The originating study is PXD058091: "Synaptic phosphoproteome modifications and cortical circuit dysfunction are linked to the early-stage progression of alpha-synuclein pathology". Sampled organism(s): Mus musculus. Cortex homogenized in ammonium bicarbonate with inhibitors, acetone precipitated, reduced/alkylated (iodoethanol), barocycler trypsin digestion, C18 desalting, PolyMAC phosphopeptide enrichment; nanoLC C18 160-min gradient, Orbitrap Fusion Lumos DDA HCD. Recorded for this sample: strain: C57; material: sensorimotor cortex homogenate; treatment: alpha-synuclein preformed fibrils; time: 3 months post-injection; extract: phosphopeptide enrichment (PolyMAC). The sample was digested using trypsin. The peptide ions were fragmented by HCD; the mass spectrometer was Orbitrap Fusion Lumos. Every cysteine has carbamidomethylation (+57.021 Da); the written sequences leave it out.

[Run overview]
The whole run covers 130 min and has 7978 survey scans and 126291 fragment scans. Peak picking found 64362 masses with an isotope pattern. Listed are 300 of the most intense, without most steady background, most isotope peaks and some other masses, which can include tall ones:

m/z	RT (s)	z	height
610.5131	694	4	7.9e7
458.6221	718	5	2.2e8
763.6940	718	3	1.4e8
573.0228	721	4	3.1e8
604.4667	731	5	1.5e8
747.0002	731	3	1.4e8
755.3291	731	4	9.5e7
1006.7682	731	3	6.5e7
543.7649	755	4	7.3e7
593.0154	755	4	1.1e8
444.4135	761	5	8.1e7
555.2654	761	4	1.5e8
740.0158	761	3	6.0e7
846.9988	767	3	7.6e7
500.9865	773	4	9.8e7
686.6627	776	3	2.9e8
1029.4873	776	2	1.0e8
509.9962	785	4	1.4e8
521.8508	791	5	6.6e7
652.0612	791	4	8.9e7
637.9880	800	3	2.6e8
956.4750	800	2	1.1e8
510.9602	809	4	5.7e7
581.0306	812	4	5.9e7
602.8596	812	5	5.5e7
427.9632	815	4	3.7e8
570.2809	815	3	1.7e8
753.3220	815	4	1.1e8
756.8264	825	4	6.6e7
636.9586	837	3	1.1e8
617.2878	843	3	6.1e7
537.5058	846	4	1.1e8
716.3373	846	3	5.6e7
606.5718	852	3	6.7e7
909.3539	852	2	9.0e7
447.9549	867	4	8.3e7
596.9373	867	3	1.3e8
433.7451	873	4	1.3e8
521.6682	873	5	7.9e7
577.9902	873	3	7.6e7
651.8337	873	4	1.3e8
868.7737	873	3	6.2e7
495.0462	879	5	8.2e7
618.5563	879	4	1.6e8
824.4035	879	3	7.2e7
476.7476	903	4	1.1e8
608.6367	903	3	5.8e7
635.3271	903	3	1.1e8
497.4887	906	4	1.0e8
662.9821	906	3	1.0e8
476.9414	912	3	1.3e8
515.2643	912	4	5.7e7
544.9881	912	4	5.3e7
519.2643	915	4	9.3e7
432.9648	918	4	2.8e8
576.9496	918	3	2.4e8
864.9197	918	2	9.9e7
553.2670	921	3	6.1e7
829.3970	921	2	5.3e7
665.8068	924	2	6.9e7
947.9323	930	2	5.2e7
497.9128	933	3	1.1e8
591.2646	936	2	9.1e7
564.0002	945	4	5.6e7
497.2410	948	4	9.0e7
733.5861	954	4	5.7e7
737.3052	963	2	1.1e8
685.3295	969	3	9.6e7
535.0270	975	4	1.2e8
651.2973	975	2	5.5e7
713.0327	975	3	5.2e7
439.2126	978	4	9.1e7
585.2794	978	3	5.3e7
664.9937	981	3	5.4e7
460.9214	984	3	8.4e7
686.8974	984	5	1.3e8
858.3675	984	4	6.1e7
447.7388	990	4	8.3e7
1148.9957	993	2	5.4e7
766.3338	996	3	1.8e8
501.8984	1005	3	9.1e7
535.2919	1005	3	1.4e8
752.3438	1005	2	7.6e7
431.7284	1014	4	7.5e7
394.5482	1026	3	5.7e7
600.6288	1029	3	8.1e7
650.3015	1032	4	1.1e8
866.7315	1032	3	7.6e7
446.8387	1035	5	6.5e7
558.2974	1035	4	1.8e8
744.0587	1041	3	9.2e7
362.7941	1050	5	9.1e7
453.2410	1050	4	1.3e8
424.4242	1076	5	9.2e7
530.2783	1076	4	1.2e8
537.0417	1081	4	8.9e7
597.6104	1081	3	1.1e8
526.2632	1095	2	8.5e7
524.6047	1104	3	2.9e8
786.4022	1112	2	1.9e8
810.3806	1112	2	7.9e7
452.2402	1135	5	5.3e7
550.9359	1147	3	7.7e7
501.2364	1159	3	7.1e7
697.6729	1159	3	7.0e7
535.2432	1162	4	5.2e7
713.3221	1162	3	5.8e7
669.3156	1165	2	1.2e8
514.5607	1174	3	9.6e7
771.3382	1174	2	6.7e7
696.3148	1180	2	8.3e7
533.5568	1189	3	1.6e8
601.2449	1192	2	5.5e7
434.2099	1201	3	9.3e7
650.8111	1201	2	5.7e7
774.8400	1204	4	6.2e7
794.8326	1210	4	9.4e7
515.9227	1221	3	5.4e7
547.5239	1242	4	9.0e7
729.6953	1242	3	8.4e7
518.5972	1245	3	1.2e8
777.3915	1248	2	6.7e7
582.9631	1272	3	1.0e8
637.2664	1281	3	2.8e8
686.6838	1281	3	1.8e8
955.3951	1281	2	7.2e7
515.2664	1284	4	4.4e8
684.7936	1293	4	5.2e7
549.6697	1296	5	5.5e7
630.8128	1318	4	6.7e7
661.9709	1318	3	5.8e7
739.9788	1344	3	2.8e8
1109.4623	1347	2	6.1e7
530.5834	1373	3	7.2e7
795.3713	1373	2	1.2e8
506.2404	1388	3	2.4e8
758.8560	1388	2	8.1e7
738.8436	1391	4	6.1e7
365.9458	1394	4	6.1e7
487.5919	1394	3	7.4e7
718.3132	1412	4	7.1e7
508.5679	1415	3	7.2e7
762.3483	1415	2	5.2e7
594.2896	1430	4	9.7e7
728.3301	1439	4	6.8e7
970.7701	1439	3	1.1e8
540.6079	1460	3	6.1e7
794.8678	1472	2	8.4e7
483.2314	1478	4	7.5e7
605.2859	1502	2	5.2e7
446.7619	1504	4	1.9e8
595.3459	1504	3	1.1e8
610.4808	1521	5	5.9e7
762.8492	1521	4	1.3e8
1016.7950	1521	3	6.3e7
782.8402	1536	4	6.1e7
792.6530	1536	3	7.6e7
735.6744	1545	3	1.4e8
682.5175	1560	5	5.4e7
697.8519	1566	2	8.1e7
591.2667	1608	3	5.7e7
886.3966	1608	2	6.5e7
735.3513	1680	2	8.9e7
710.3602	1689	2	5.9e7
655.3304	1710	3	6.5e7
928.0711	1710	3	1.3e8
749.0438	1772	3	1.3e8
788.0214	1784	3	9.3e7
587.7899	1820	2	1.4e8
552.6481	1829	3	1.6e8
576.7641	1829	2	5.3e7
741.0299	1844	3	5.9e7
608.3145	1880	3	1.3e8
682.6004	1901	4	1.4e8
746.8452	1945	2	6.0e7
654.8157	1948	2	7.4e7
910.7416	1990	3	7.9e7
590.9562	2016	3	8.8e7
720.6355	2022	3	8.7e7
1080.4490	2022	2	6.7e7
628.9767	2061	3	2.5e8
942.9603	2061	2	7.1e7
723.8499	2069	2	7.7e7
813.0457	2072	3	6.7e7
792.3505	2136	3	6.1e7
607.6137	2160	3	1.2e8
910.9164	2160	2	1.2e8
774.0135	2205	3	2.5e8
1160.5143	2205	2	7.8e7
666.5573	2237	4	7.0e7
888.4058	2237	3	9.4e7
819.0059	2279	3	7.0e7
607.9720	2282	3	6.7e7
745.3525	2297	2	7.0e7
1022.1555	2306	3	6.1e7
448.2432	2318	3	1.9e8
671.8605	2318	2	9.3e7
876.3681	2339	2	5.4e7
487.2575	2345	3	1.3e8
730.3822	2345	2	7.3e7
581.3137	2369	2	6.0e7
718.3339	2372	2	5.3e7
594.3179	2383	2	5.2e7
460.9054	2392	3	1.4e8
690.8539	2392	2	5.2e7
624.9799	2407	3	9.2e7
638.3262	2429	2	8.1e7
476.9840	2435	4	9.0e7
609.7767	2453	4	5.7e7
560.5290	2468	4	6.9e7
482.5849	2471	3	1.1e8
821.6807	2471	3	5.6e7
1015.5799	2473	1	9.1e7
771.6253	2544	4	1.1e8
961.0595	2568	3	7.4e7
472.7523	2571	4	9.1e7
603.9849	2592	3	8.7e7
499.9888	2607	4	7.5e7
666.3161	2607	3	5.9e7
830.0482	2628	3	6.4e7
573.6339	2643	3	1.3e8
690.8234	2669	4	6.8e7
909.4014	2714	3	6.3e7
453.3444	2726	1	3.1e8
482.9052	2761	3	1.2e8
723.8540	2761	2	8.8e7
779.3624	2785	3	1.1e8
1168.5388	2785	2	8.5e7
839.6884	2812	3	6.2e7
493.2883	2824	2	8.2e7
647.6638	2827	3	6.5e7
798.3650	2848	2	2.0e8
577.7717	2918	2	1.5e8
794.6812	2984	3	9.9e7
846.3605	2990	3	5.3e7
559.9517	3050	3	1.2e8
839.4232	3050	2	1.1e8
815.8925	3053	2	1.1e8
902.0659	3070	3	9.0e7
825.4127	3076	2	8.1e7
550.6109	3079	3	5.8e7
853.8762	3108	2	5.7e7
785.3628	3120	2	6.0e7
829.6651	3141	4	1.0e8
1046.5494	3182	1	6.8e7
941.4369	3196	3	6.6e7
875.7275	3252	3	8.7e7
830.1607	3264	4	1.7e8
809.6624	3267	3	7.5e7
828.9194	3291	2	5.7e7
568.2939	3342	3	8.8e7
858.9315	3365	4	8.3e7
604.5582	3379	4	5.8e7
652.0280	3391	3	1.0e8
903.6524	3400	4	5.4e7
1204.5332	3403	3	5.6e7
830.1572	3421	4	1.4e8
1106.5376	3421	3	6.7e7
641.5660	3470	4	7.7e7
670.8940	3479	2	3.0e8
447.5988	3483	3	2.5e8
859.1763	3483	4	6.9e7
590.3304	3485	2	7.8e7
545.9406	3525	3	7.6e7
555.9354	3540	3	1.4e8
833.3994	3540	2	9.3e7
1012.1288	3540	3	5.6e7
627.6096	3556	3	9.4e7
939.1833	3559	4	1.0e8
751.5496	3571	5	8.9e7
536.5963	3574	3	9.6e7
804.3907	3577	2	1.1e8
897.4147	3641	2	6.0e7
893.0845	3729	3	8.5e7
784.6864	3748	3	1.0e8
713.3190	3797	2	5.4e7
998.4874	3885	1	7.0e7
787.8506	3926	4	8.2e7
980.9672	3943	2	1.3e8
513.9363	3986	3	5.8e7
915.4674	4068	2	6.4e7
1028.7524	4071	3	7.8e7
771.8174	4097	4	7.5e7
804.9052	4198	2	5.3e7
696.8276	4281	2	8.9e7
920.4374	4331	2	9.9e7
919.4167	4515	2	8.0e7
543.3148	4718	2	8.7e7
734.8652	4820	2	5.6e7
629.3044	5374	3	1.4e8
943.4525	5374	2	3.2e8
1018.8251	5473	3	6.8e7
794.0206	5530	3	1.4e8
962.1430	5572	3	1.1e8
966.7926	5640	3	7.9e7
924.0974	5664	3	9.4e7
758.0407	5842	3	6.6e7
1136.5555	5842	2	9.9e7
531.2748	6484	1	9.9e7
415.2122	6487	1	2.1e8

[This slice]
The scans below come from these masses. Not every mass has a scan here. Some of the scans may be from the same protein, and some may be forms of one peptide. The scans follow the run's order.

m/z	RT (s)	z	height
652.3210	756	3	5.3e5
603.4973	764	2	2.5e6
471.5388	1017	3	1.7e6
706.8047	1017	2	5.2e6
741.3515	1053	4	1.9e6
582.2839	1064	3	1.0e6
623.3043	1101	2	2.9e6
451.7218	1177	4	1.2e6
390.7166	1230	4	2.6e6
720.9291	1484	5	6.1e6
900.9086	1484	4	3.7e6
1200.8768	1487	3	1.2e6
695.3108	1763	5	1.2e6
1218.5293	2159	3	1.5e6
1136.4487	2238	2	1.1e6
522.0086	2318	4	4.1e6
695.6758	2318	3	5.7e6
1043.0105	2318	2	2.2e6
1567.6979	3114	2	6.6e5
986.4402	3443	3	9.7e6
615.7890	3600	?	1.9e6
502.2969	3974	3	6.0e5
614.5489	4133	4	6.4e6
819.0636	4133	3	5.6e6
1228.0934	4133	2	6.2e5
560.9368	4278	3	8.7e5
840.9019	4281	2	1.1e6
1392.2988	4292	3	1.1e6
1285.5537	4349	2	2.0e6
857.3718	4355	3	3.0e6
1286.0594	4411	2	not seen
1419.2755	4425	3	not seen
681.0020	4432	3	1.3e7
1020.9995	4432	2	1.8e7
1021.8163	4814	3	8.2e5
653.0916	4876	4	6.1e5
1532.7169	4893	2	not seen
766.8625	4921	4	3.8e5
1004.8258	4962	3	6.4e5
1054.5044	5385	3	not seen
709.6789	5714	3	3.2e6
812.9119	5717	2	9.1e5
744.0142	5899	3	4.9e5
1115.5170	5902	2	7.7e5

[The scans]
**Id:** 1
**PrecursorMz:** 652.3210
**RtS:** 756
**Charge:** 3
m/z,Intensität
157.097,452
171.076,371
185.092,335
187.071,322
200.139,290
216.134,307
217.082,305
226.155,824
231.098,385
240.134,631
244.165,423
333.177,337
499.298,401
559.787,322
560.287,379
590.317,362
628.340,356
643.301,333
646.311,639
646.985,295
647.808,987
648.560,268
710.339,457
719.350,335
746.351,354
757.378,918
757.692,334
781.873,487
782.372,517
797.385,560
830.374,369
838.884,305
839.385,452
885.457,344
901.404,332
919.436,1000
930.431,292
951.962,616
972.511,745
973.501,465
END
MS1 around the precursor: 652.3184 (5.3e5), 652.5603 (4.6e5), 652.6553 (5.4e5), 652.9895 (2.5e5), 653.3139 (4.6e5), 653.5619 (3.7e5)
Best hit: EGTDKTN(deam)HVSKEEAGVPR [75%]
Fragment ions:
mz,ion
187.071,b2
499.298,y5
628.340,y6
646.311,precursor-H2O^3+
757.378,y7
972.511,y9

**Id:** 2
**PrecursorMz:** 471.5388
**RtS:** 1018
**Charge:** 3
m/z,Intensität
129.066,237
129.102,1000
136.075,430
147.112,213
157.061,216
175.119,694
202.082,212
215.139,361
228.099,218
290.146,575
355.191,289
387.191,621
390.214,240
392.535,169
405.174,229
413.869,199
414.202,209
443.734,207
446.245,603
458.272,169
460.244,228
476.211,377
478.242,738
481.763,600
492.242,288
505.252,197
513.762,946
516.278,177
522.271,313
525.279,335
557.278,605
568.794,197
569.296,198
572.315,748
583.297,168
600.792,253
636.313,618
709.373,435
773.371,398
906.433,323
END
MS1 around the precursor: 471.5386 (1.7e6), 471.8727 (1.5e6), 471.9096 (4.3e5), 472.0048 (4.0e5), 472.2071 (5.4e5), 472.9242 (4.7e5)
Best hit: GGSSAS(ph)LHNSLM(ox)R [98%]
Fragment ions:
mz,ion
175.119,y1
202.082,b3
355.191,y6-CH4SO^2+
387.191,y6^2+
443.734,y7^2+
458.272,y4-CH4SO
478.242,y8-H3PO4^2+
513.762,y9-H3PO4^2+
522.271,y4
557.278,y10-H3PO4^2+
572.315,y5-CH4SO
600.792,y11-H3PO4^2+
636.313,y5
709.373,y6-CH4SO
773.371,y6

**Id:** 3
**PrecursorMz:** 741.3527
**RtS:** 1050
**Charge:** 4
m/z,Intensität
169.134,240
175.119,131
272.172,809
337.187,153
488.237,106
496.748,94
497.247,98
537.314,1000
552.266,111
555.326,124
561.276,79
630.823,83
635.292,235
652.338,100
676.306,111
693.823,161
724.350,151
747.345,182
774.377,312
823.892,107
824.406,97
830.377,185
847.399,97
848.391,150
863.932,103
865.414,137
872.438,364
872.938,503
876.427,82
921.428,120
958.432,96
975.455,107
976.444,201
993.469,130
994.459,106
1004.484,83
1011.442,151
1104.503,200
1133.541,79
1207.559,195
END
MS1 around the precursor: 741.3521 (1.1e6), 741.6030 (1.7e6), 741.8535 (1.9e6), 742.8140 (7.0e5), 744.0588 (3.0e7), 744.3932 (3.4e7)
Best hit: QGPVSHSATQQPVTADKQQSHDPVS(ph)PR [90%]
Fragment ions:
mz,ion
175.119,y1
272.172,y2
488.237,b10-H2O^2+
497.247,b10^2+
537.314,y5-H3PO4
552.266,b11-H2O^2+
561.276,b11^2+
630.823,y11-H3PO4^2+
635.292,y5
652.338,y6-H3PO4
676.306,b7-NH3
747.345,b8-NH3
774.377,y14-H3PO4^2+
847.399,b9-H2O
848.391,b9-NH3
865.414,b9
872.438,y16-H3PO4^2+
872.938,y16-H3PO4^2+ iso1
876.427,y8-H3PO4
921.428,y16^2+
975.455,b10-H2O
976.444,b10-NH3
993.469,b10
1004.484,y9-H3PO4
1104.503,b11-NH3

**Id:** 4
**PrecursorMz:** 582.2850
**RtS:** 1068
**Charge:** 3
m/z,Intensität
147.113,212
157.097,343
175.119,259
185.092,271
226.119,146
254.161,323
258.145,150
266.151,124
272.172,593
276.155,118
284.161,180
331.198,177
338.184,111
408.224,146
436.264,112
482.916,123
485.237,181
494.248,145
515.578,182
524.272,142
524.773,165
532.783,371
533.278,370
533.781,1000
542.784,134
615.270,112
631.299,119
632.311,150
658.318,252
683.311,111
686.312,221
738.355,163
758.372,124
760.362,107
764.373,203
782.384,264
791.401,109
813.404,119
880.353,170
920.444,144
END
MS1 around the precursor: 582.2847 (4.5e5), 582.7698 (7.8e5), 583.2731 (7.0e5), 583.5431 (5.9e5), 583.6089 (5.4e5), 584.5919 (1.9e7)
Best hit: DRDEVAVETSSPQPSK [90%]
Fragment ions:
mz,ion
147.113,y1
157.097,y3-H2O^2+
331.198,y3
615.270,b5
658.318,a6
686.312,b6
813.404,y8-H2O

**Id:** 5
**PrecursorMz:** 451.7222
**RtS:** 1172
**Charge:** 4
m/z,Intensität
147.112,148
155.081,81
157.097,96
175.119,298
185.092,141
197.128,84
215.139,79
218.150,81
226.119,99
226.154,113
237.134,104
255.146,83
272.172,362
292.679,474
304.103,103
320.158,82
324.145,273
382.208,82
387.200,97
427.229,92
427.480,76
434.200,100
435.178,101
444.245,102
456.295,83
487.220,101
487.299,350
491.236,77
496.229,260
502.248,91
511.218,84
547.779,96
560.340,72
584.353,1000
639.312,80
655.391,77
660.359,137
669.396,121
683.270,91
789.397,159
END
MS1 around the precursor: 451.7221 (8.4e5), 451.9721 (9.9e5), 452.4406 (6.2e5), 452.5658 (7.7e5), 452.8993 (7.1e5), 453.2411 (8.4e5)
Best hit: SPT(ph)AGDKDGPTLPSKPR [55%] / S(ph)PTAGDKDGPTLPSKPR [25%] / SPTAGDKDGPT(ph)LPSKPR [10%]
Localization is not certain.
Fragment ions (best match):
mz,ion
155.081,internal GP
157.097,a2
175.119,y1
185.092,b2
197.128,internal TL-H2O
215.139,internal TL
226.154,internal KP
255.146,y2-NH3
272.172,y2
292.679,y5^2+
320.158,b7-H3PO4^2+
427.229,precursor-H3PO4^4+
427.480,precursor-H3PO4^4+ iso1
487.299,y4
511.218,b6-H3PO4
584.353,y5
639.312,b7-H3PO4

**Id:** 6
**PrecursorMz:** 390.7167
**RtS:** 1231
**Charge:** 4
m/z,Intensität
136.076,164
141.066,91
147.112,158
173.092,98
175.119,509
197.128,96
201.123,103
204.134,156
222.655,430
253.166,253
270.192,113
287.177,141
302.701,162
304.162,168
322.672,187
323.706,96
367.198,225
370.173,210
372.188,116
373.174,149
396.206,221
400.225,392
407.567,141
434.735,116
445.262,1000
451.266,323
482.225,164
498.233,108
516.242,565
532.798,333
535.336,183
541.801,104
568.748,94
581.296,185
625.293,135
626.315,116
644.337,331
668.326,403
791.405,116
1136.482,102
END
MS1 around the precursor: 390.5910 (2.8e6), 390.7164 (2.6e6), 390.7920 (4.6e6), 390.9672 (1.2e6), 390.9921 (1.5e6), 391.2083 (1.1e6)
Best hit: unknown

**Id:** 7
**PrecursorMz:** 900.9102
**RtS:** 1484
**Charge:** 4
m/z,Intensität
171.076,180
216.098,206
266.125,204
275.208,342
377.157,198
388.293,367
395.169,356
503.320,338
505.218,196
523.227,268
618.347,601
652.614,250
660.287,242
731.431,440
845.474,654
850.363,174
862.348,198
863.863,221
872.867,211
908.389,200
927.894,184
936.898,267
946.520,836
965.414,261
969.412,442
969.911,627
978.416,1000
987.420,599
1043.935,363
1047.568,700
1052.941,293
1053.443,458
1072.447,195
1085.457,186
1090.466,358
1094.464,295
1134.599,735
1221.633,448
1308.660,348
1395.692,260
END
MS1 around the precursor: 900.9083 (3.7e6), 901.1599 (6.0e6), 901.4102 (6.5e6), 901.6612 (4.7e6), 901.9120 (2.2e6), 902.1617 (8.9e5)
Best hit: EQHQHSDLDSNQTHSAGTMTSSSSTTNIDDLKK [99%]
Fragment ions:
mz,ion
216.098,internal TN
266.125,internal QH
275.208,y2
377.157,b3-H2O
388.293,y3
395.169,b3
503.320,y4
505.218,b4-H2O
523.227,b4
618.347,y5
660.287,b5
731.431,y6
845.474,y7
862.348,b7
863.863,b15-H2O^2+
872.867,b15^2+
908.389,b16^2+
927.894,b17-H2O^2+
936.898,b17^2+
946.520,y8
978.416,b18-H2O^2+
987.420,b18^2+
1043.935,b19-H2O^2+
1047.568,y9
1052.941,b19^2+
1053.443,b19^2+ iso1
1072.447,b9-H2O
1090.466,b9
1094.464,b20-H2O^2+
1134.599,y10
1221.633,y11
1308.660,y12
1395.692,y13

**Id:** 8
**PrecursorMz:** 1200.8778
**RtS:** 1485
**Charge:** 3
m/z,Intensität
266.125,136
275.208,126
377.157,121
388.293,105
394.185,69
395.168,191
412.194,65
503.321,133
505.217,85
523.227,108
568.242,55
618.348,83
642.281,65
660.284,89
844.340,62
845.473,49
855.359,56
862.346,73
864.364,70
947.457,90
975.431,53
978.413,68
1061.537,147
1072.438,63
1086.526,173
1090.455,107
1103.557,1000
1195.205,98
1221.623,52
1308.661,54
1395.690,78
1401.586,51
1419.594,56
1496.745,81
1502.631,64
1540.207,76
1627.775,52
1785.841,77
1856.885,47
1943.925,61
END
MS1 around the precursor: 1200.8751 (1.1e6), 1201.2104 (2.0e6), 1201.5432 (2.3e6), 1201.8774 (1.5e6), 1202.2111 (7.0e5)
The same neutral mass as scan 7, at another charge and at about the same time. Shared peaks include scan 7's y2, y3, y4, y5, y7, y11, y12 and y13.
Best hit: EQHQHSDLDSNQTHSAGTMTSSSSTTNIDDLKK [99%]
Fragment ions:
mz,ion
266.125,internal QH
275.208,y2
377.157,b3-H2O
388.293,y3
394.185,internal QHQ
395.168,b3
503.321,y4
505.217,b4-H2O
523.227,b4
618.348,y5
642.281,b5-H2O
660.284,b5
844.340,b7-H2O
845.473,y7
862.346,b7
864.364,b15-NH3^2+
975.431,b8
978.413,b18-H2O^2+
1072.438,b9-H2O
1090.455,b9
1195.205,precursor-NH3^3+
1221.623,y11
1308.661,y12
1395.690,y13
1401.586,b12-H2O
1419.594,b12
1496.745,y14
1502.631,b13-H2O
1627.775,y15
1785.841,y17
1856.885,y18
1943.925,y19

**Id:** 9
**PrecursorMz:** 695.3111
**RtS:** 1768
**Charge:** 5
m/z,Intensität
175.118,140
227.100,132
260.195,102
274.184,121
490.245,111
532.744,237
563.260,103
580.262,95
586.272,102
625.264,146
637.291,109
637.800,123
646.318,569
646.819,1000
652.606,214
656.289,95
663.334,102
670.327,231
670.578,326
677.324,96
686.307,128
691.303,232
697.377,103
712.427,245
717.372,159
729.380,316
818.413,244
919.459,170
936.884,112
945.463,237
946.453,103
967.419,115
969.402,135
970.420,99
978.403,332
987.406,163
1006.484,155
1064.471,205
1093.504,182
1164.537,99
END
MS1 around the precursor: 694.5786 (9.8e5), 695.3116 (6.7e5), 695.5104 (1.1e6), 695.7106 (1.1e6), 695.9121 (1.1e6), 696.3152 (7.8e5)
Compared with scan 8, the neutral mass is about 128.09 Da lighter. Moved by the same mass: that scan's y3 to 260.195 (y2 here), y5 to 490.245 (y4 here), y7 to 717.372 (y6 here).
Best hit: EQHQHSDLDSNQTHSAGTMTSSSSTTNIDDLK [60%]
Fragment ions:
mz,ion
260.195,y2
490.245,y4
717.372,y6
818.413,y7
919.459,y8
936.884,b17^2+
978.403,b18-H2O^2+
987.406,b18^2+
1006.484,y9

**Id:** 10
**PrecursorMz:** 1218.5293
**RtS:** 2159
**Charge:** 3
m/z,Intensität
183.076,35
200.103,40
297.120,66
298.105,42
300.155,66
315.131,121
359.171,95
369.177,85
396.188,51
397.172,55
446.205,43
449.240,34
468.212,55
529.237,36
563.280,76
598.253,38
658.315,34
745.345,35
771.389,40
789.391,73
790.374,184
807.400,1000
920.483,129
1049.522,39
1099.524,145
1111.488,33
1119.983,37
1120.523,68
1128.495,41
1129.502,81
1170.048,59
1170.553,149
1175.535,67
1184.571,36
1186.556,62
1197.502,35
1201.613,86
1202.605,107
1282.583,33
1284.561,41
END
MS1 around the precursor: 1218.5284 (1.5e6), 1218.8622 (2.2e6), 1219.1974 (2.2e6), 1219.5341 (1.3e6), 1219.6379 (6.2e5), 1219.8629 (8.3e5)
Best hit: QADVADQQTTELPAENGETENQSPAS(ph)EEEKEAK [60%]
Fragment ions:
mz,ion
183.076,b2-NH3
200.103,b2
297.120,b3-H2O
298.105,b3-NH3
315.131,b3
396.188,b4-H2O
397.172,b4-NH3
468.212,b5-NH3
1099.524,y10-H3PO4
1128.495,y21-H3PO4^2+
1186.556,y11-H3PO4
1197.502,y10
1282.583,b12-H2O
1284.561,y11

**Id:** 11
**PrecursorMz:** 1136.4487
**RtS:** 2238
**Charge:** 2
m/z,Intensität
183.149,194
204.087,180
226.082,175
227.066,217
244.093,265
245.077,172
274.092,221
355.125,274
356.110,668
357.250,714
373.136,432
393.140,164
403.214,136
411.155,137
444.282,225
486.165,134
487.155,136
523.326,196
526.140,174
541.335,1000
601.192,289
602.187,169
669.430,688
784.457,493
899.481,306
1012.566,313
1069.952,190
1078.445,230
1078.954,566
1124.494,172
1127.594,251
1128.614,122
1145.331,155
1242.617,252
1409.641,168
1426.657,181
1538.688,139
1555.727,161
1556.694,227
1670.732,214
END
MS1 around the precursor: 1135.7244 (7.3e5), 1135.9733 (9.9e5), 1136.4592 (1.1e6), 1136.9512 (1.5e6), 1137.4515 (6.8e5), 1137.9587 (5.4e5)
Best hit: QDEMDES(ph)DDDLDDKPSPIK [99%]
Fragment ions:
mz,ion
226.082,b2-H2O
227.066,b2-NH3
244.093,b2
245.077,internal DE
355.125,b3-H2O
356.110,b3-NH3
357.250,y3
373.136,b3
444.282,y4
486.165,b4-H2O
487.155,b4-NH3
523.326,y5-H2O
541.335,y5
601.192,b5-H2O
669.430,y6
784.457,y7
899.481,y8
1012.566,y9
1127.594,y10
1242.617,y11
1670.732,y15-H3PO4

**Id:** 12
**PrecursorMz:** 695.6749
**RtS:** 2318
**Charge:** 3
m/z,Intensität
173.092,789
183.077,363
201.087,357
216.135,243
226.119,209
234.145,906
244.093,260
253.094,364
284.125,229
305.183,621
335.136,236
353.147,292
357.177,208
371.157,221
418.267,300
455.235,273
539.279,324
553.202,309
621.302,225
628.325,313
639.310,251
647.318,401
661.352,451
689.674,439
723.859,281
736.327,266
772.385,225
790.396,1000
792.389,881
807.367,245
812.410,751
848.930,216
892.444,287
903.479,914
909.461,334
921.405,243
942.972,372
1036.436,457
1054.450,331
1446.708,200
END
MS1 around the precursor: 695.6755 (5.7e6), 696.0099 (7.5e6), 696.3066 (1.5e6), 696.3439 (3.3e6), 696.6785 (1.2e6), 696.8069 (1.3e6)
Best hit: EATSLHDANDKLENELASK [99%]
Fragment ions:
mz,ion
173.092,a2
183.077,b2-H2O
201.087,b2
216.135,y2-H2O
234.145,y2
244.093,internal EN
253.094,internal HD
284.125,b3-H2O
305.183,y3
357.177,internal LEN
371.157,b4-H2O
418.267,y4
621.302,b6-H2O
639.310,b6
661.352,y6
689.674,precursor-H2O^3+
723.859,y13^2+
736.327,b7-H2O
772.385,y7-H2O
790.396,y7
792.389,y14^2+
807.367,b8-H2O
848.930,y15^2+
892.444,y16^2+
903.479,y8
921.405,b9-H2O
942.972,y17^2+
1036.436,b10-H2O
1054.450,b10
1446.708,y13

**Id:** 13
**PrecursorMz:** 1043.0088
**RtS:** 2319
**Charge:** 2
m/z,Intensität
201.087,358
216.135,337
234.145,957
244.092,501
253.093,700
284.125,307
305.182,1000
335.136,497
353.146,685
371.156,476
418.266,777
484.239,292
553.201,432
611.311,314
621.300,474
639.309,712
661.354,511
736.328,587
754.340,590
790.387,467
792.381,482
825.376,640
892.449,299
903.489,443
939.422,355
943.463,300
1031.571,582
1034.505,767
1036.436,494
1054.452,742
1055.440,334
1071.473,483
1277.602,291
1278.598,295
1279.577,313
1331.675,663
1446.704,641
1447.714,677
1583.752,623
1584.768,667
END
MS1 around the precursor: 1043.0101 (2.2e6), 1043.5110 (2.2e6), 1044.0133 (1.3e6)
Same neutral mass as scan 12, in a different charge state and at about the same time. Recurring here: that scan's y3, y4, y6, y7, y8, y13, y14^2+ and y16^2+.
Best hit: EATSLHDANDKLENELASK [99%]
Fragment ions:
mz,ion
201.087,b2
216.135,y2-H2O
234.145,y2
244.092,internal EN
253.093,internal HD
284.125,b3-H2O
305.182,y3
371.156,b4-H2O
418.266,y4
484.239,b5-H2O
611.311,a6
621.300,b6-H2O
639.309,b6
661.354,y6
736.328,b7-H2O
754.340,b7
790.387,y7
792.381,y14^2+
825.376,b8
892.449,y16^2+
903.489,y8
939.422,b9
1031.571,y9
1034.505,precursor-NH3^2+
1036.436,b10-H2O
1054.452,b10
1277.602,b12-H2O
1278.598,b12-NH3
1331.675,y12
1446.704,y13
1447.714,y13 iso1
1583.752,y14
1584.768,y14 iso1

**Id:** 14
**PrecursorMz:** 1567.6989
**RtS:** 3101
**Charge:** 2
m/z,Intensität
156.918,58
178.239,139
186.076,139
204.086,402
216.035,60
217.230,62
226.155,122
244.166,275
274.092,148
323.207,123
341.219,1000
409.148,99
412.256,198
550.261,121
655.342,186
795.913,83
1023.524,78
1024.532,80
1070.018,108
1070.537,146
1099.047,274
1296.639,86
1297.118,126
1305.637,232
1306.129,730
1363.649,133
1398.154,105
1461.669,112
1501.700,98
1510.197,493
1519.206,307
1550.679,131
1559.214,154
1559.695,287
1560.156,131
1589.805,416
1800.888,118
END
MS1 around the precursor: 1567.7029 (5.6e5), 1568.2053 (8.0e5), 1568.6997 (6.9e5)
Best hit: QNS(ph)DPTSEGPGPSPNPPSWVRPDNEAPPK [50%] / QNSDPTSEGPGPS(ph)PNPPSWVRPDNEAPPK [20%] / QNSDPTS(ph)EGPGPSPNPPSWVRPDNEAPPK [10%] / QNSDPT(ph)SEGPGPSPNPPSWVRPDNEAPPK [5%]
Localization is not certain.
Fragment ions (best match):
mz,ion
226.155,y2-H2O
244.166,y2
323.207,y3-H2O
341.219,y3
412.256,y4
550.261,internal PGPSPN
655.342,y6
1023.524,y9
1024.532,y9 iso1
1296.639,y25-H2O^2+
1297.118,y25-NH3^2+
1305.637,y25^2+
1589.805,y14

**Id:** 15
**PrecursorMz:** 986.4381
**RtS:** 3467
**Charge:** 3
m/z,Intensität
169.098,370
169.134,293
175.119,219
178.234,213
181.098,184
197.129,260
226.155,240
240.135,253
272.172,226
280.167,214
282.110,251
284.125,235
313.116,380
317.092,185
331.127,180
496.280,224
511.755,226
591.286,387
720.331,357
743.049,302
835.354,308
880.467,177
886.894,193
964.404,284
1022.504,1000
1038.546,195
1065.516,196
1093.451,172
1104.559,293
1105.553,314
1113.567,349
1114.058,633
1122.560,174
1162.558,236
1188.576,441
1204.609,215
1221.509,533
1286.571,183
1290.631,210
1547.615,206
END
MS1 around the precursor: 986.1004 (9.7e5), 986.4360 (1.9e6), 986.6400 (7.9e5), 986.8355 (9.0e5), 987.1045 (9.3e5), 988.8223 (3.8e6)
Best hit: SSCSLPPSLTTSTLAS(ph)PS(ph)PPSSGHSTPR at M+1 [40%]
Fragment ions:
mz,ion
175.119,y1
272.172,y2
317.092,b3-H2O
496.280,internal PPSLT
511.755,y10^2+
1022.504,y10
1162.558,y23-H3PO4^2+
1188.576,y12-H3PO4

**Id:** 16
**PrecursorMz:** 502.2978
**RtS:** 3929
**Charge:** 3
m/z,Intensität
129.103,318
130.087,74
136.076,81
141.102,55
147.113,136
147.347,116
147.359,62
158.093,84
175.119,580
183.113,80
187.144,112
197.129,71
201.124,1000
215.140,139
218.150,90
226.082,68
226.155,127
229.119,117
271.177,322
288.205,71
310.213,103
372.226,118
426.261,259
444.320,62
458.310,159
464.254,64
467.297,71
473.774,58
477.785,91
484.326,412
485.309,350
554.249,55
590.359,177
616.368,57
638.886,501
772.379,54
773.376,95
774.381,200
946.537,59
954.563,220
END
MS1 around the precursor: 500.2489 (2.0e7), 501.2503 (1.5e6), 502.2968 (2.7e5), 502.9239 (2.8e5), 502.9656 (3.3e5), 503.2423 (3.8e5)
Best hit: DLPPKPQLGDLLAK [99%]
Fragment ions:
mz,ion
129.103,y1-H2O
130.087,y1-NH3
147.113,y1
201.124,a2
218.150,y2
229.119,b2
426.261,y12^3+
444.320,y4
467.297,internal KPQL
473.774,b9^2+
477.785,y9^2+
590.359,y11^2+
616.368,y6
638.886,y12^2+
946.537,b9
954.563,y9

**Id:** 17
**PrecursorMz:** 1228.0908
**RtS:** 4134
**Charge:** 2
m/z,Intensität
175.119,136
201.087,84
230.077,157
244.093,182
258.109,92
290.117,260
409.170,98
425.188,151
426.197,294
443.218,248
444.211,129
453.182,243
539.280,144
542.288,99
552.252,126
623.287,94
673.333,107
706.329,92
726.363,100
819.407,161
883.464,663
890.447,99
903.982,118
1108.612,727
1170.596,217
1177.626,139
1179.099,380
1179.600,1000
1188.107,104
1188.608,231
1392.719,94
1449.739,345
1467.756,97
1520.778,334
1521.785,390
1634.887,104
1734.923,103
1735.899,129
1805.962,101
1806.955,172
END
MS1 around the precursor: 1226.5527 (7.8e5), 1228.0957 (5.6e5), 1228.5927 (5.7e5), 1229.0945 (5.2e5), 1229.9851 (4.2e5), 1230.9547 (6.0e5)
Best hit: TGMYVATLAGSQS(ph)PKPLMVHMR [95%]
Fragment ions:
mz,ion
175.119,y1
290.117,b3
425.188,a4
443.218,y3
453.182,b4
542.288,y4
552.252,b5
623.287,b6
673.333,y5
706.329,b7-H2O
819.407,b8-H2O
883.464,y7
890.447,b9-H2O
1108.612,y9
1177.626,y10-H3PO4
1179.099,precursor-H3PO4^2+
1179.600,precursor-H3PO4^2+ iso1
1392.719,y12-H3PO4
1449.739,y13-H3PO4
1520.778,y14-H3PO4
1521.785,y14-H3PO4 iso1
1734.923,y16-H3PO4
1805.962,y17-H3PO4
1806.955,y17-H3PO4 iso1

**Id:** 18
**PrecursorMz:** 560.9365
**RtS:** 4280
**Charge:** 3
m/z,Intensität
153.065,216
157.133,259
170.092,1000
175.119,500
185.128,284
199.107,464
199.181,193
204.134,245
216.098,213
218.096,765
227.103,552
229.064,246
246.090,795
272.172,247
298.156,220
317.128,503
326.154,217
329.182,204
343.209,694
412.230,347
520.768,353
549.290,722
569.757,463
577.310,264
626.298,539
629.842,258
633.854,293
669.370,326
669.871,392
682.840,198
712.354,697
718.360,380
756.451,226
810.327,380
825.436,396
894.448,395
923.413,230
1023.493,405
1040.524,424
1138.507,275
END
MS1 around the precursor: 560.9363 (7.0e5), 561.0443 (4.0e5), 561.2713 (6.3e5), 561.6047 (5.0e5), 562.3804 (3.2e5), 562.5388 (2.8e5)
Best hit: NMALLSQLYHS(ph)PAR [99%]
Fragment ions:
mz,ion
157.133,internal AL-CO
175.119,y1
185.128,internal AL
216.098,internal SQ
218.096,a2
229.064,b2-NH3
246.090,b2
317.128,b3
329.182,internal LSQ
343.209,y3
412.230,y4-H3PO4
520.768,y9-H3PO4^2+
549.290,y5-H3PO4
569.757,y9^2+
577.310,y10-H3PO4^2+
626.298,y10^2+
633.854,y11-H3PO4^2+
669.370,y12-H3PO4^2+
669.871,y12-H3PO4^2+ iso1
682.840,y11^2+
712.354,y6-H3PO4
718.360,y12^2+
810.327,y6
825.436,y7-H3PO4
923.413,y7
1040.524,y9-H3PO4
1138.507,y9

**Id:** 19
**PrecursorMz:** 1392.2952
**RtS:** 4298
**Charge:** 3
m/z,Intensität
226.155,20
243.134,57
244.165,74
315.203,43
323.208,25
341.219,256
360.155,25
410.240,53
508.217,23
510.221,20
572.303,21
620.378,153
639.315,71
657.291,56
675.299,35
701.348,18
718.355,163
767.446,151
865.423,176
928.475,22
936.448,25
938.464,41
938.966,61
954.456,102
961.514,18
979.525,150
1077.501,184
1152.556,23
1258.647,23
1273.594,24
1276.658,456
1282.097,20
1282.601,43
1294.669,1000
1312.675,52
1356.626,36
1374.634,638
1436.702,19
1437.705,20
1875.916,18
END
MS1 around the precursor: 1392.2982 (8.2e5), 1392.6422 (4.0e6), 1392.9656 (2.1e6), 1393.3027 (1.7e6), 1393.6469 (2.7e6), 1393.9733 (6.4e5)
Best hit: IELPNST(ph)STEVEMTPSSEASEPVQN(deam)GNLSHNIEAADAPK [70%] / IELPNST(ph)STEVEMTPSSEASEPVQNGN(deam)LSHNIEAADAPK [15%]
Fragment ions (best match):
mz,ion
226.155,y2-H2O
243.134,b2
244.165,y2
315.203,y3
572.303,y6
701.348,y7
928.475,y9
938.464,y18^2+
938.966,y18^2+ iso1
1152.556,y11
1273.594,y25-NH3^2+
1282.097,y25^2+
1282.601,y25^2+ iso1
1436.702,y14
1437.705,y14 iso1
1875.916,y18

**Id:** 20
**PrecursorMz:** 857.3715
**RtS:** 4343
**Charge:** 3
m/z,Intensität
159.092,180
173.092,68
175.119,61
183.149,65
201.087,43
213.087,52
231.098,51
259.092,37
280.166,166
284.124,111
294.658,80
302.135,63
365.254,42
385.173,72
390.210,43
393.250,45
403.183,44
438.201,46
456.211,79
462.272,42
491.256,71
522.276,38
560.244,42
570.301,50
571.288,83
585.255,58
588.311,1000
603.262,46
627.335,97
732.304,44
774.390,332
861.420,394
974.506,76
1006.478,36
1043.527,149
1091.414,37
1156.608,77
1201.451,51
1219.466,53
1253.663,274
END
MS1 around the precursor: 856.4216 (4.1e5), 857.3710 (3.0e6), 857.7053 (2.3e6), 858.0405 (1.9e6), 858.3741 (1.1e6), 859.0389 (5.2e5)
Best hit: ATETAEEEDDQPLS(ph)LSWPTNTR [99%]
Fragment ions:
mz,ion
159.092,immonium W
173.092,b2
175.119,y1
201.087,internal AE
213.087,internal TE-H2O
231.098,internal TE
259.092,internal EE
284.124,b3-H2O
294.658,y5^2+
302.135,b3
385.173,b4-H2O
390.210,y3
403.183,b4
456.211,b5-H2O
491.256,y4
570.301,y5-H2O
571.288,y5-NH3
585.255,b6-H2O
588.311,y5
603.262,b6
627.335,y11-H3PO4^2+
732.304,b7
774.390,y6
861.420,y7
974.506,y8
1043.527,y9-H3PO4
1156.608,y10-H3PO4
1201.451,b11-H2O
1219.466,b11
1253.663,y11-H3PO4

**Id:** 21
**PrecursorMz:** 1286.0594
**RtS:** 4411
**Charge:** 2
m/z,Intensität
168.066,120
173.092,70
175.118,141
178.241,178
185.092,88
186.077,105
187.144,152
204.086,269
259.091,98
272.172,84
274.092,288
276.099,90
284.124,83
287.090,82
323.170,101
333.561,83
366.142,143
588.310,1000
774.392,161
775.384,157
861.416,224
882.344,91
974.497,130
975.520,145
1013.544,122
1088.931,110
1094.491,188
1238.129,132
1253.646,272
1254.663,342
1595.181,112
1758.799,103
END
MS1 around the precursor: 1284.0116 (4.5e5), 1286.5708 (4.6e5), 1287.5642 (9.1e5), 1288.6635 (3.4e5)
Best hit: ATETAEEEDDQPLS(ph)LSWPTNTR at M+1 [85%]
Fragment ions:
mz,ion
173.092,b2
175.118,y1
284.124,b3-H2O
588.310,y5
774.392,y6
861.416,y7
974.497,y8
1253.646,y11-H3PO4

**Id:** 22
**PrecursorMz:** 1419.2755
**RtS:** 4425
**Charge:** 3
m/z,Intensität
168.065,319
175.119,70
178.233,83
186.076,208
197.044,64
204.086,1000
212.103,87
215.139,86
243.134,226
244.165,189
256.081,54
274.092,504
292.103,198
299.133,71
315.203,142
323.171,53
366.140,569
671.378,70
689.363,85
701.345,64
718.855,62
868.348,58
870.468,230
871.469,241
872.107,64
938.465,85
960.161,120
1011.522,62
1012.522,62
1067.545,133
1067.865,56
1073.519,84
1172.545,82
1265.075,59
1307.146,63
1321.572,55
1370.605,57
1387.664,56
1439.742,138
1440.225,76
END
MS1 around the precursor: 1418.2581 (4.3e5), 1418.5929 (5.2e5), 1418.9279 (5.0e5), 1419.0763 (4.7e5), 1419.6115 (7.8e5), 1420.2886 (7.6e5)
Best hit: IELPNS(ph)TSTEVEMTPS(ph)SEASEPVQN(deam)GNLSHNIEAADAPK at M+1 [30%]
Fragment ions:
mz,ion
215.139,a2
243.134,b2
244.165,y2
315.203,y3
701.345,y7
718.855,y14^2+
938.465,y18^2+

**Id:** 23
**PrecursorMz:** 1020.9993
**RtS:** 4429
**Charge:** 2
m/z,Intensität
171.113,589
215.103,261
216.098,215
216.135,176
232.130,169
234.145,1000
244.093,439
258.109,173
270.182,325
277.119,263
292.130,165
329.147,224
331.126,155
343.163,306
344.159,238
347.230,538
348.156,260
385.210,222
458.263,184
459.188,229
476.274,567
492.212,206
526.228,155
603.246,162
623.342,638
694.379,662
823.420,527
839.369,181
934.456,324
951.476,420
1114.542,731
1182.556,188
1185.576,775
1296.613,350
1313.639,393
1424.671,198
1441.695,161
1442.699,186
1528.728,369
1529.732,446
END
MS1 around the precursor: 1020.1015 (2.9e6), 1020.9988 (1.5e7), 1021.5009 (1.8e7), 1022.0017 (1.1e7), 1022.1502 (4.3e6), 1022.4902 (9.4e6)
Best hit: GIVDQSQQAYQEAFEISK [99%]
Fragment ions:
mz,ion
171.113,b2
215.103,internal VD
216.098,internal QS
216.135,y2-H2O
234.145,y2
244.093,internal DQ
258.109,internal QE
270.182,b3
277.119,internal FE
292.130,internal YQ
329.147,internal QEA
331.126,internal DQS
343.163,internal VDQ
344.159,internal QSQ
347.230,y3
348.156,internal EAF
385.210,b4
458.263,y4-H2O
476.274,y4
492.212,internal AYQE
623.342,y5
694.379,y6
823.420,y7
934.456,y8-NH3
951.476,y8
1114.542,y9
1185.576,y10
1296.613,y11-NH3
1313.639,y11
1424.671,y12-NH3
1441.695,y12
1442.699,y12 iso1
1528.728,y13
1529.732,y13 iso1

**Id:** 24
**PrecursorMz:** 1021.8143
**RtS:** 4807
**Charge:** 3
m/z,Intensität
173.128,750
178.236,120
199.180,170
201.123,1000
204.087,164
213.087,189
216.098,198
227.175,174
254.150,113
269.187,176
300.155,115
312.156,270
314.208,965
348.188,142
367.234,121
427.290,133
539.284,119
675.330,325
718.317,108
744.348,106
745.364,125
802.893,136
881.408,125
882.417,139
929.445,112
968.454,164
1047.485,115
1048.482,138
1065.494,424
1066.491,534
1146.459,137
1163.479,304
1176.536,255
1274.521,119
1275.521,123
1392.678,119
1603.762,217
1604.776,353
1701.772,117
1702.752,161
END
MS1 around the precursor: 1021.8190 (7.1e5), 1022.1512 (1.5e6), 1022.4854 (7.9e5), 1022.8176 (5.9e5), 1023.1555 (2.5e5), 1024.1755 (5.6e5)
Best hit: SLLLADSNGYTNLPDVVQPSHS(ph)PTENSK [90%]
Fragment ions:
mz,ion
173.128,a2
199.180,internal LL-CO
201.123,b2
213.087,internal PD
216.098,internal TN
227.175,internal LL
300.155,internal LAD
312.156,internal PDV
314.208,b3
348.188,y3
427.290,b4
539.284,internal PDVVQ
675.330,y6
744.348,y7-H3PO4
881.408,y8-H3PO4
882.417,y8-H3PO4 iso1
968.454,y9-H3PO4
1065.494,y10-H3PO4
1066.491,y10-H3PO4 iso1
1146.459,y10-NH3
1163.479,y10
1274.521,y11-NH3
1275.521,y11-NH3 iso1
1603.762,y15-H3PO4
1604.776,y15-H3PO4 iso1

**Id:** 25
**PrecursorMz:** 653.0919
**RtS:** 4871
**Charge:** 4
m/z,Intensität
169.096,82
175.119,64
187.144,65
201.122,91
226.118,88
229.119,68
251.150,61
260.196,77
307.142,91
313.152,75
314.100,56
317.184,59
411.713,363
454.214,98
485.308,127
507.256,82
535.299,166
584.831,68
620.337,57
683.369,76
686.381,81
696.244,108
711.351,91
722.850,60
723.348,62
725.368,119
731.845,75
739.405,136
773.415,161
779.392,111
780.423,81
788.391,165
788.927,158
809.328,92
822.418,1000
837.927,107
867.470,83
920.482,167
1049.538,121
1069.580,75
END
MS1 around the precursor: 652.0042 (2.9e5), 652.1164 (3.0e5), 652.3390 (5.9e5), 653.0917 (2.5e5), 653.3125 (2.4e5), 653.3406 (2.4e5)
Best hit: STKPSLS(ph)PGKPQSSLVIPASLFCK [70%] / STKPS(ph)LSPGKPQSSLVIPASLFCK [15%]
Localization is not certain.
Fragment ions (best match):
mz,ion
169.096,internal PA
201.122,internal SL
226.118,internal PQ
307.142,y2
313.152,internal PQS
317.184,b3
411.713,y7^2+
454.214,y3
683.369,b7-H3PO4
722.850,b14-H2O^2+
723.348,b14-NH3^2+
725.368,y6
731.845,b14^2+
739.405,b15-H3PO4^2+
779.392,b15-H2O^2+
780.423,b8-H3PO4
788.391,b15^2+
788.927,b16-H3PO4^2+
822.418,y7
837.927,b16^2+
1069.580,b21-H2O^2+

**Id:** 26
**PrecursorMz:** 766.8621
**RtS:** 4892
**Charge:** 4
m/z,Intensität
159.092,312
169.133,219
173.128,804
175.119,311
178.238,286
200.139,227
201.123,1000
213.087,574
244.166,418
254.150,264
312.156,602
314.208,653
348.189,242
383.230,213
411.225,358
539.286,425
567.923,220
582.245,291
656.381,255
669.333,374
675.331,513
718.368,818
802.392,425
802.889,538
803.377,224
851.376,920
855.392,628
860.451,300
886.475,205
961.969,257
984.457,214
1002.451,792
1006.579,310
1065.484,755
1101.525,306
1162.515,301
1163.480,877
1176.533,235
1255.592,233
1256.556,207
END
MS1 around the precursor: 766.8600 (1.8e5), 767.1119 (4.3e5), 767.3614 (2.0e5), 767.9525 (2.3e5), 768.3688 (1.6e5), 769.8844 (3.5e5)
Best hit: SLLLADSNGYTNLPDVVQPSHS(ph)PTENSK at M+1 [30%] / SLLLADSN(deam)GYTNLPDVVQPS(ph)HSPTENSK [20%]
Fragment ions (best match):
mz,ion
173.128,a2
201.123,b2
312.156,internal PDV
314.208,b3
348.189,y3
411.225,internal PDVV
539.286,internal PDVVQ
567.923,y15^3+
582.245,y10^2+
675.331,y6
802.392,y15-H3PO4^2+
802.889,y15-H3PO4^2+ iso1
851.376,y15^2+
1065.484,y10-H3PO4
1163.480,y10

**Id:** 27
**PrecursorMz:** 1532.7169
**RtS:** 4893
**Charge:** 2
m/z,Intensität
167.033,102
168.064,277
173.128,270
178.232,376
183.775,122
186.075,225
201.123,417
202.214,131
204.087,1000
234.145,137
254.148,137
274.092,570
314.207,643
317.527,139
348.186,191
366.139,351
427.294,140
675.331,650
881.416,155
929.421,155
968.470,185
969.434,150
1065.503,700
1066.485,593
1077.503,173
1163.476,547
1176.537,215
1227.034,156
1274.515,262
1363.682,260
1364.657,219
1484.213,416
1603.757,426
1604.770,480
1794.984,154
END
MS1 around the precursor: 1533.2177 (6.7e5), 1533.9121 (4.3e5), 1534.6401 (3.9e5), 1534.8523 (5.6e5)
Relative to scan 24, the neutral mass is about 1.00 Da heavier. The peaks in common include scan 24's b2, b3, b4, y3, y6 and y10.
Best hit: SLLLADSN(deam)GYTNLPDVVQPS(ph)HSPTENSK [50%] / SLLLADSNGYTNLPDVVQPSHS(ph)PTENSK at M+1 [35%]
Fragment ions (best match):
mz,ion
173.128,a2
201.123,b2
234.145,y2
314.207,b3
348.186,y3
427.294,b4
675.331,y6
881.416,y8-H2O
1065.503,y10-H3PO4
1163.476,y10
1274.515,y11-NH3
1363.682,b13
1603.757,y15-H3PO4
1604.770,y15-H3PO4 iso1

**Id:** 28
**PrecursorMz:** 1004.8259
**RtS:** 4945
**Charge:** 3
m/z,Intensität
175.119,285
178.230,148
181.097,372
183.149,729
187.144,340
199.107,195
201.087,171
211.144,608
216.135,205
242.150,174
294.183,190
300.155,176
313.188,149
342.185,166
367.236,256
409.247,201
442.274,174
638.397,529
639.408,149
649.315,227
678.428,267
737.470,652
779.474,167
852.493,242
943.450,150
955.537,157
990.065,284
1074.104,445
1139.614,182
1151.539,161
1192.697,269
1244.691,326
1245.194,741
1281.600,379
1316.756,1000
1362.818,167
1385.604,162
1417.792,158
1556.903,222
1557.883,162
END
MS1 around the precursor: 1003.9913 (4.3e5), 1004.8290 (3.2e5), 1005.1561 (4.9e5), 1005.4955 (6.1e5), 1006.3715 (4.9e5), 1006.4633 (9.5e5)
Best hit: DAIQKQAS(ph)EDSNDLTPTLPETPVPLPR [35%] / DAIQKQASEDS(ph)NDLTPTLPETPVPLPR [15%] / DAIQKQASEDSNDLT(ph)PTLPETPVPLPR [5%]
Localization is not certain.
Fragment ions (best match):
mz,ion
175.119,y1
300.155,b3
678.428,y6
779.474,y7
1316.756,y12
1417.792,y13

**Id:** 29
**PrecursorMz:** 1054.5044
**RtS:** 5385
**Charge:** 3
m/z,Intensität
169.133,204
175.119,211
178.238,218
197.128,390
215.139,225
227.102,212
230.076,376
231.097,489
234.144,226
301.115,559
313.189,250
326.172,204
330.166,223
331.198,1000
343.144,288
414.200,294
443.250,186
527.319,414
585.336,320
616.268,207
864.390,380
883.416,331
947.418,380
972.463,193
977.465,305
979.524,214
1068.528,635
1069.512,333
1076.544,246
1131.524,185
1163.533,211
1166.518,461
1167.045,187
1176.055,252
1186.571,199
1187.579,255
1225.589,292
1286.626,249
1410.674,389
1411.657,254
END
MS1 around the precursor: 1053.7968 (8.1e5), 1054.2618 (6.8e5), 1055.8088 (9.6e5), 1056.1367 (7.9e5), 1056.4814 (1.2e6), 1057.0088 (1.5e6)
Best hit: no reliable match

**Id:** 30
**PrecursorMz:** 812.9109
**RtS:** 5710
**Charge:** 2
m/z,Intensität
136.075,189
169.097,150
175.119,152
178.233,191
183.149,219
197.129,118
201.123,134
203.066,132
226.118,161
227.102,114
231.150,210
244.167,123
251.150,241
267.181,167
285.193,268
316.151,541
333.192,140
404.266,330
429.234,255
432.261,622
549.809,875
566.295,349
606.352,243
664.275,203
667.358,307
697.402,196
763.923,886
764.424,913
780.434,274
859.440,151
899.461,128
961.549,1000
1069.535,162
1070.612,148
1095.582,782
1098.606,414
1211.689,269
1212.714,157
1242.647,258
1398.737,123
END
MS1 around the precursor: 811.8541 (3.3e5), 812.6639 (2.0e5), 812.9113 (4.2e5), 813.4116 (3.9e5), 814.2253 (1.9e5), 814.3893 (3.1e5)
Best hit: KGVFPVSFVHILS(ph)D [99%]
Fragment ions:
mz,ion
169.097,b2-NH3
197.129,internal PV
203.066,y2-H3PO4
251.150,internal HI
267.181,b3-H2O
285.193,b3
316.151,y3-H3PO4
404.266,a4
429.234,y4-H3PO4
432.261,b4
549.809,b10^2+
566.295,y5-H3PO4
606.352,b11^2+
664.275,y5
667.358,internal PVSFVH
697.402,b7-H2O
763.923,precursor-H3PO4^2+
764.424,precursor-H3PO4^2+ iso1
899.461,y8-H3PO4
961.549,b9
1070.612,a10
1095.582,y10-H3PO4
1098.606,b10
1211.689,b11
1242.647,y11-H3PO4
1398.737,y13-H3PO4

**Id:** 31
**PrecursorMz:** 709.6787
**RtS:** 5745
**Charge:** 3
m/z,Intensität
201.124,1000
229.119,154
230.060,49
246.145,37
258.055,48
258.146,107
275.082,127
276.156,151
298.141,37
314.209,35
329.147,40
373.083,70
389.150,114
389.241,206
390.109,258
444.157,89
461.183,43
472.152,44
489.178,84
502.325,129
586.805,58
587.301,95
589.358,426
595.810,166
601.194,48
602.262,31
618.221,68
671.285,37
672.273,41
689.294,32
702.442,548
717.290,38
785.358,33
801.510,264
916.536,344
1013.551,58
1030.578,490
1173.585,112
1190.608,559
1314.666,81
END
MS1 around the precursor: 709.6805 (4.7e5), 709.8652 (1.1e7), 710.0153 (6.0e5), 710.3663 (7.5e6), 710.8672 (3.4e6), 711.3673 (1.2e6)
Best hit: ET(ph)ELRDICNDVLSLLEK [99%]
Fragment ions:
mz,ion
201.124,internal LS
229.119,internal DI
258.146,y2-H2O
275.082,internal CN
276.156,y2
314.209,internal LSL
329.147,internal NDV
389.150,internal DIC
389.241,y3
390.109,internal CND
489.178,internal CNDV
502.325,y4
586.805,y10-H2O^2+
587.301,y10-NH3^2+
589.358,y5
595.810,y10^2+
702.442,y6
801.510,y7
916.536,y8
1013.551,y9-NH3
1030.578,y9
1173.585,y10-NH3
1190.608,y10

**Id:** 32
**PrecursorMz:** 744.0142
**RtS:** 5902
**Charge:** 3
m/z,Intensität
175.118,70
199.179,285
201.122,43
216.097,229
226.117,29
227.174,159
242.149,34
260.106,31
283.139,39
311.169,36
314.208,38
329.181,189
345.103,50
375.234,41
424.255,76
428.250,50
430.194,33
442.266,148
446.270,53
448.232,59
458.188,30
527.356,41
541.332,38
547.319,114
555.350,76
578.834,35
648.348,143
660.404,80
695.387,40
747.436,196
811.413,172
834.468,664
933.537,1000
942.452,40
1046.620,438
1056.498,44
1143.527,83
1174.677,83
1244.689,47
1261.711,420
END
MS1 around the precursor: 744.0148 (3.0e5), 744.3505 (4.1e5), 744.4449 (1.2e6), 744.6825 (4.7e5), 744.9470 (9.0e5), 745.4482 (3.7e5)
Best hit: DGDGIFSPGGAISNMYSIMAAR [90%]
Fragment ions:
mz,ion
175.118,y1
345.103,b4
430.194,a5
448.232,y4
458.188,b5
648.348,y6
811.413,y7
942.452,y8
1056.498,y9
1143.527,y10
Further peaks fit a co-eluting peptide: LISQIVSSITASLR, charge 2, m/z 744.45; its peaks: b2 227.174, b3 314.208, y3 375.234, b4 442.266, y4 446.270, y5 547.319, b5 555.350, y6 660.404, y7 747.436, y8 834.468, y9 933.537, y10 1046.620, y11 1174.677, y12 1261.711

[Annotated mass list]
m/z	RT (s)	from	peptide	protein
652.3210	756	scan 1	EGTDKTN(deam)HVSKEEAGVPR (uncertain)	Ppfia3, if the peptide is right
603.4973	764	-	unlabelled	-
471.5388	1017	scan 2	GGSSAS(ph)LHNSLM(ox)R	Slc24a2
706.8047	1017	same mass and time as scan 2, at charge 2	GGSSAS(ph)LHNSLM(ox)R	Slc24a2
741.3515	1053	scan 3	QGPVSHSATQQPVTADKQQSHDPVS(ph)PR	Wac
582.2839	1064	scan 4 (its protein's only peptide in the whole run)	DRDEVAVETSSPQPSK	Ctif (rests on one peptide)
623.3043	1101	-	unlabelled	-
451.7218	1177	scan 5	SPT(ph)AGDKDGPTLPSKPR (site uncertain)	Slc24a2
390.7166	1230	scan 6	unlabelled	-
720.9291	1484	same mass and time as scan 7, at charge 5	EQHQHSDLDSNQTHSAGTMTSSSSTTNIDDLKK	Ckap5
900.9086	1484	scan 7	EQHQHSDLDSNQTHSAGTMTSSSSTTNIDDLKK	Ckap5
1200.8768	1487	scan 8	EQHQHSDLDSNQTHSAGTMTSSSSTTNIDDLKK	Ckap5
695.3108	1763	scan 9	EQHQHSDLDSNQTHSAGTMTSSSSTTNIDDLK (uncertain)	Ckap5, if the peptide is right
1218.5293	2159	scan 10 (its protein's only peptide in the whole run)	QADVADQQTTELPAENGETENQSPAS(ph)EEEKEAK (uncertain)	Hmgn1, if the peptide is right (rests on one peptide)
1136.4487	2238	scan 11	QDEMDES(ph)DDDLDDKPSPIK	Asap1
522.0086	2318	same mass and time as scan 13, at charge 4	EATSLHDANDKLENELASK	Ppfia3
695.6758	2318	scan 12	EATSLHDANDKLENELASK	Ppfia3
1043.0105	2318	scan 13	EATSLHDANDKLENELASK	Ppfia3
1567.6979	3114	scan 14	QNS(ph)DPTSEGPGPSPNPPSWVRPDNEAPPK (site uncertain)	Mink1
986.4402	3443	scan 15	SSCSLPPSLTTSTLAS(ph)PS(ph)PPSSGHSTPR at M+1 (only a guess)	Ppfia3, if the peptide is right
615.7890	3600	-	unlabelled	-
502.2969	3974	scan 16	DLPPKPQLGDLLAK	Asap1
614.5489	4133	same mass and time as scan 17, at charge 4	TGMYVATLAGSQS(ph)PKPLMVHMR	Slc6a7
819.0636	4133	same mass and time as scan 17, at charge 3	TGMYVATLAGSQS(ph)PKPLMVHMR	Slc6a7
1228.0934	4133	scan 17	TGMYVATLAGSQS(ph)PKPLMVHMR	Slc6a7
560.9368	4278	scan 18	NMALLSQLYHS(ph)PAR	Elavl1
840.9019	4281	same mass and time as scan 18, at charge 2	NMALLSQLYHS(ph)PAR	Elavl1
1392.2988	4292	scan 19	IELPNST(ph)STEVEMTPSSEASEPVQN(deam)GNLSHNIEAADAPK (uncertain)	Slc24a2
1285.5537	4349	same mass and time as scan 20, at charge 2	ATETAEEEDDQPLS(ph)LSWPTNTR	Slc24a2
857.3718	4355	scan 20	ATETAEEEDDQPLS(ph)LSWPTNTR	Slc24a2
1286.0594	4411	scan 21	ATETAEEEDDQPLS(ph)LSWPTNTR at M+1	Slc24a2
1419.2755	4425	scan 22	IELPNS(ph)TSTEVEMTPS(ph)SEASEPVQN(deam)GNLSHNIEAADAPK at M+1 (only a guess)	Slc24a2, if the peptide is right
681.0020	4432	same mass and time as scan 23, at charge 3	GIVDQSQQAYQEAFEISK	Ywhaz
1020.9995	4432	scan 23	GIVDQSQQAYQEAFEISK	Ywhaz
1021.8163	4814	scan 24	SLLLADSNGYTNLPDVVQPSHS(ph)PTENSK	Mink1
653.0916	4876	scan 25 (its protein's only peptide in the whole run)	STKPSLS(ph)PGKPQSSLVIPASLFCK (site uncertain)	Gucy1a1 (rests on one peptide)
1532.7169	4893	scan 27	SLLLADSN(deam)GYTNLPDVVQPS(ph)HSPTENSK (modification uncertain)	Mink1
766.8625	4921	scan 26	SLLLADSNGYTNLPDVVQPSHS(ph)PTENSK at M+1 (only a guess)	Mink1, if the peptide is right
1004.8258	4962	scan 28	DAIQKQAS(ph)EDSNDLTPTLPETPVPLPR (only a guess)	Asap1, if the peptide is right
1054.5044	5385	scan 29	unlabelled	-
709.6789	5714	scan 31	ET(ph)ELRDICNDVLSLLEK	Ywhaz
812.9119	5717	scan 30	KGVFPVSFVHILS(ph)D	Asap1
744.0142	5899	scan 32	DGDGIFSPGGAISNMYSIMAAR	Gad1
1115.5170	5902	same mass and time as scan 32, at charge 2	DGDGIFSPGGAISNMYSIMAAR	Gad1

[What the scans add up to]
- Scans 2, 5, 19, 20 and 21: 4 peptides of Sodium/potassium/calcium exchanger 2 (Slc24a2, Q8BUN9). These scans cover residues 312-328, 332-344 and 413-473 of its 666 residues. Scan 22 may belong here too.
- Scans 11, 16 and 30: 3 peptides of Arf-GAP with SH3 domain, ANK repeat and PH domain-containing protein 1 (Asap1, Q9QWY8). These scans cover residues 726-744, 1006-1019 and 1134-1147 of its 1147 residues. Scan 28 may belong here too.
- Scans 14, 24 and 27: 2 peptides of Misshapen-like kinase 1 (Mink1, Q9JM52). These scans cover residues 642-670 and 873-900 of its 1308 residues. Scan 26 may belong here too.
- Scans 23 and 31: 2 peptides of 14-3-3 protein zeta/delta (Ywhaz, P63101). These scans cover residues 87-103 and 140-157 of its 245 residues.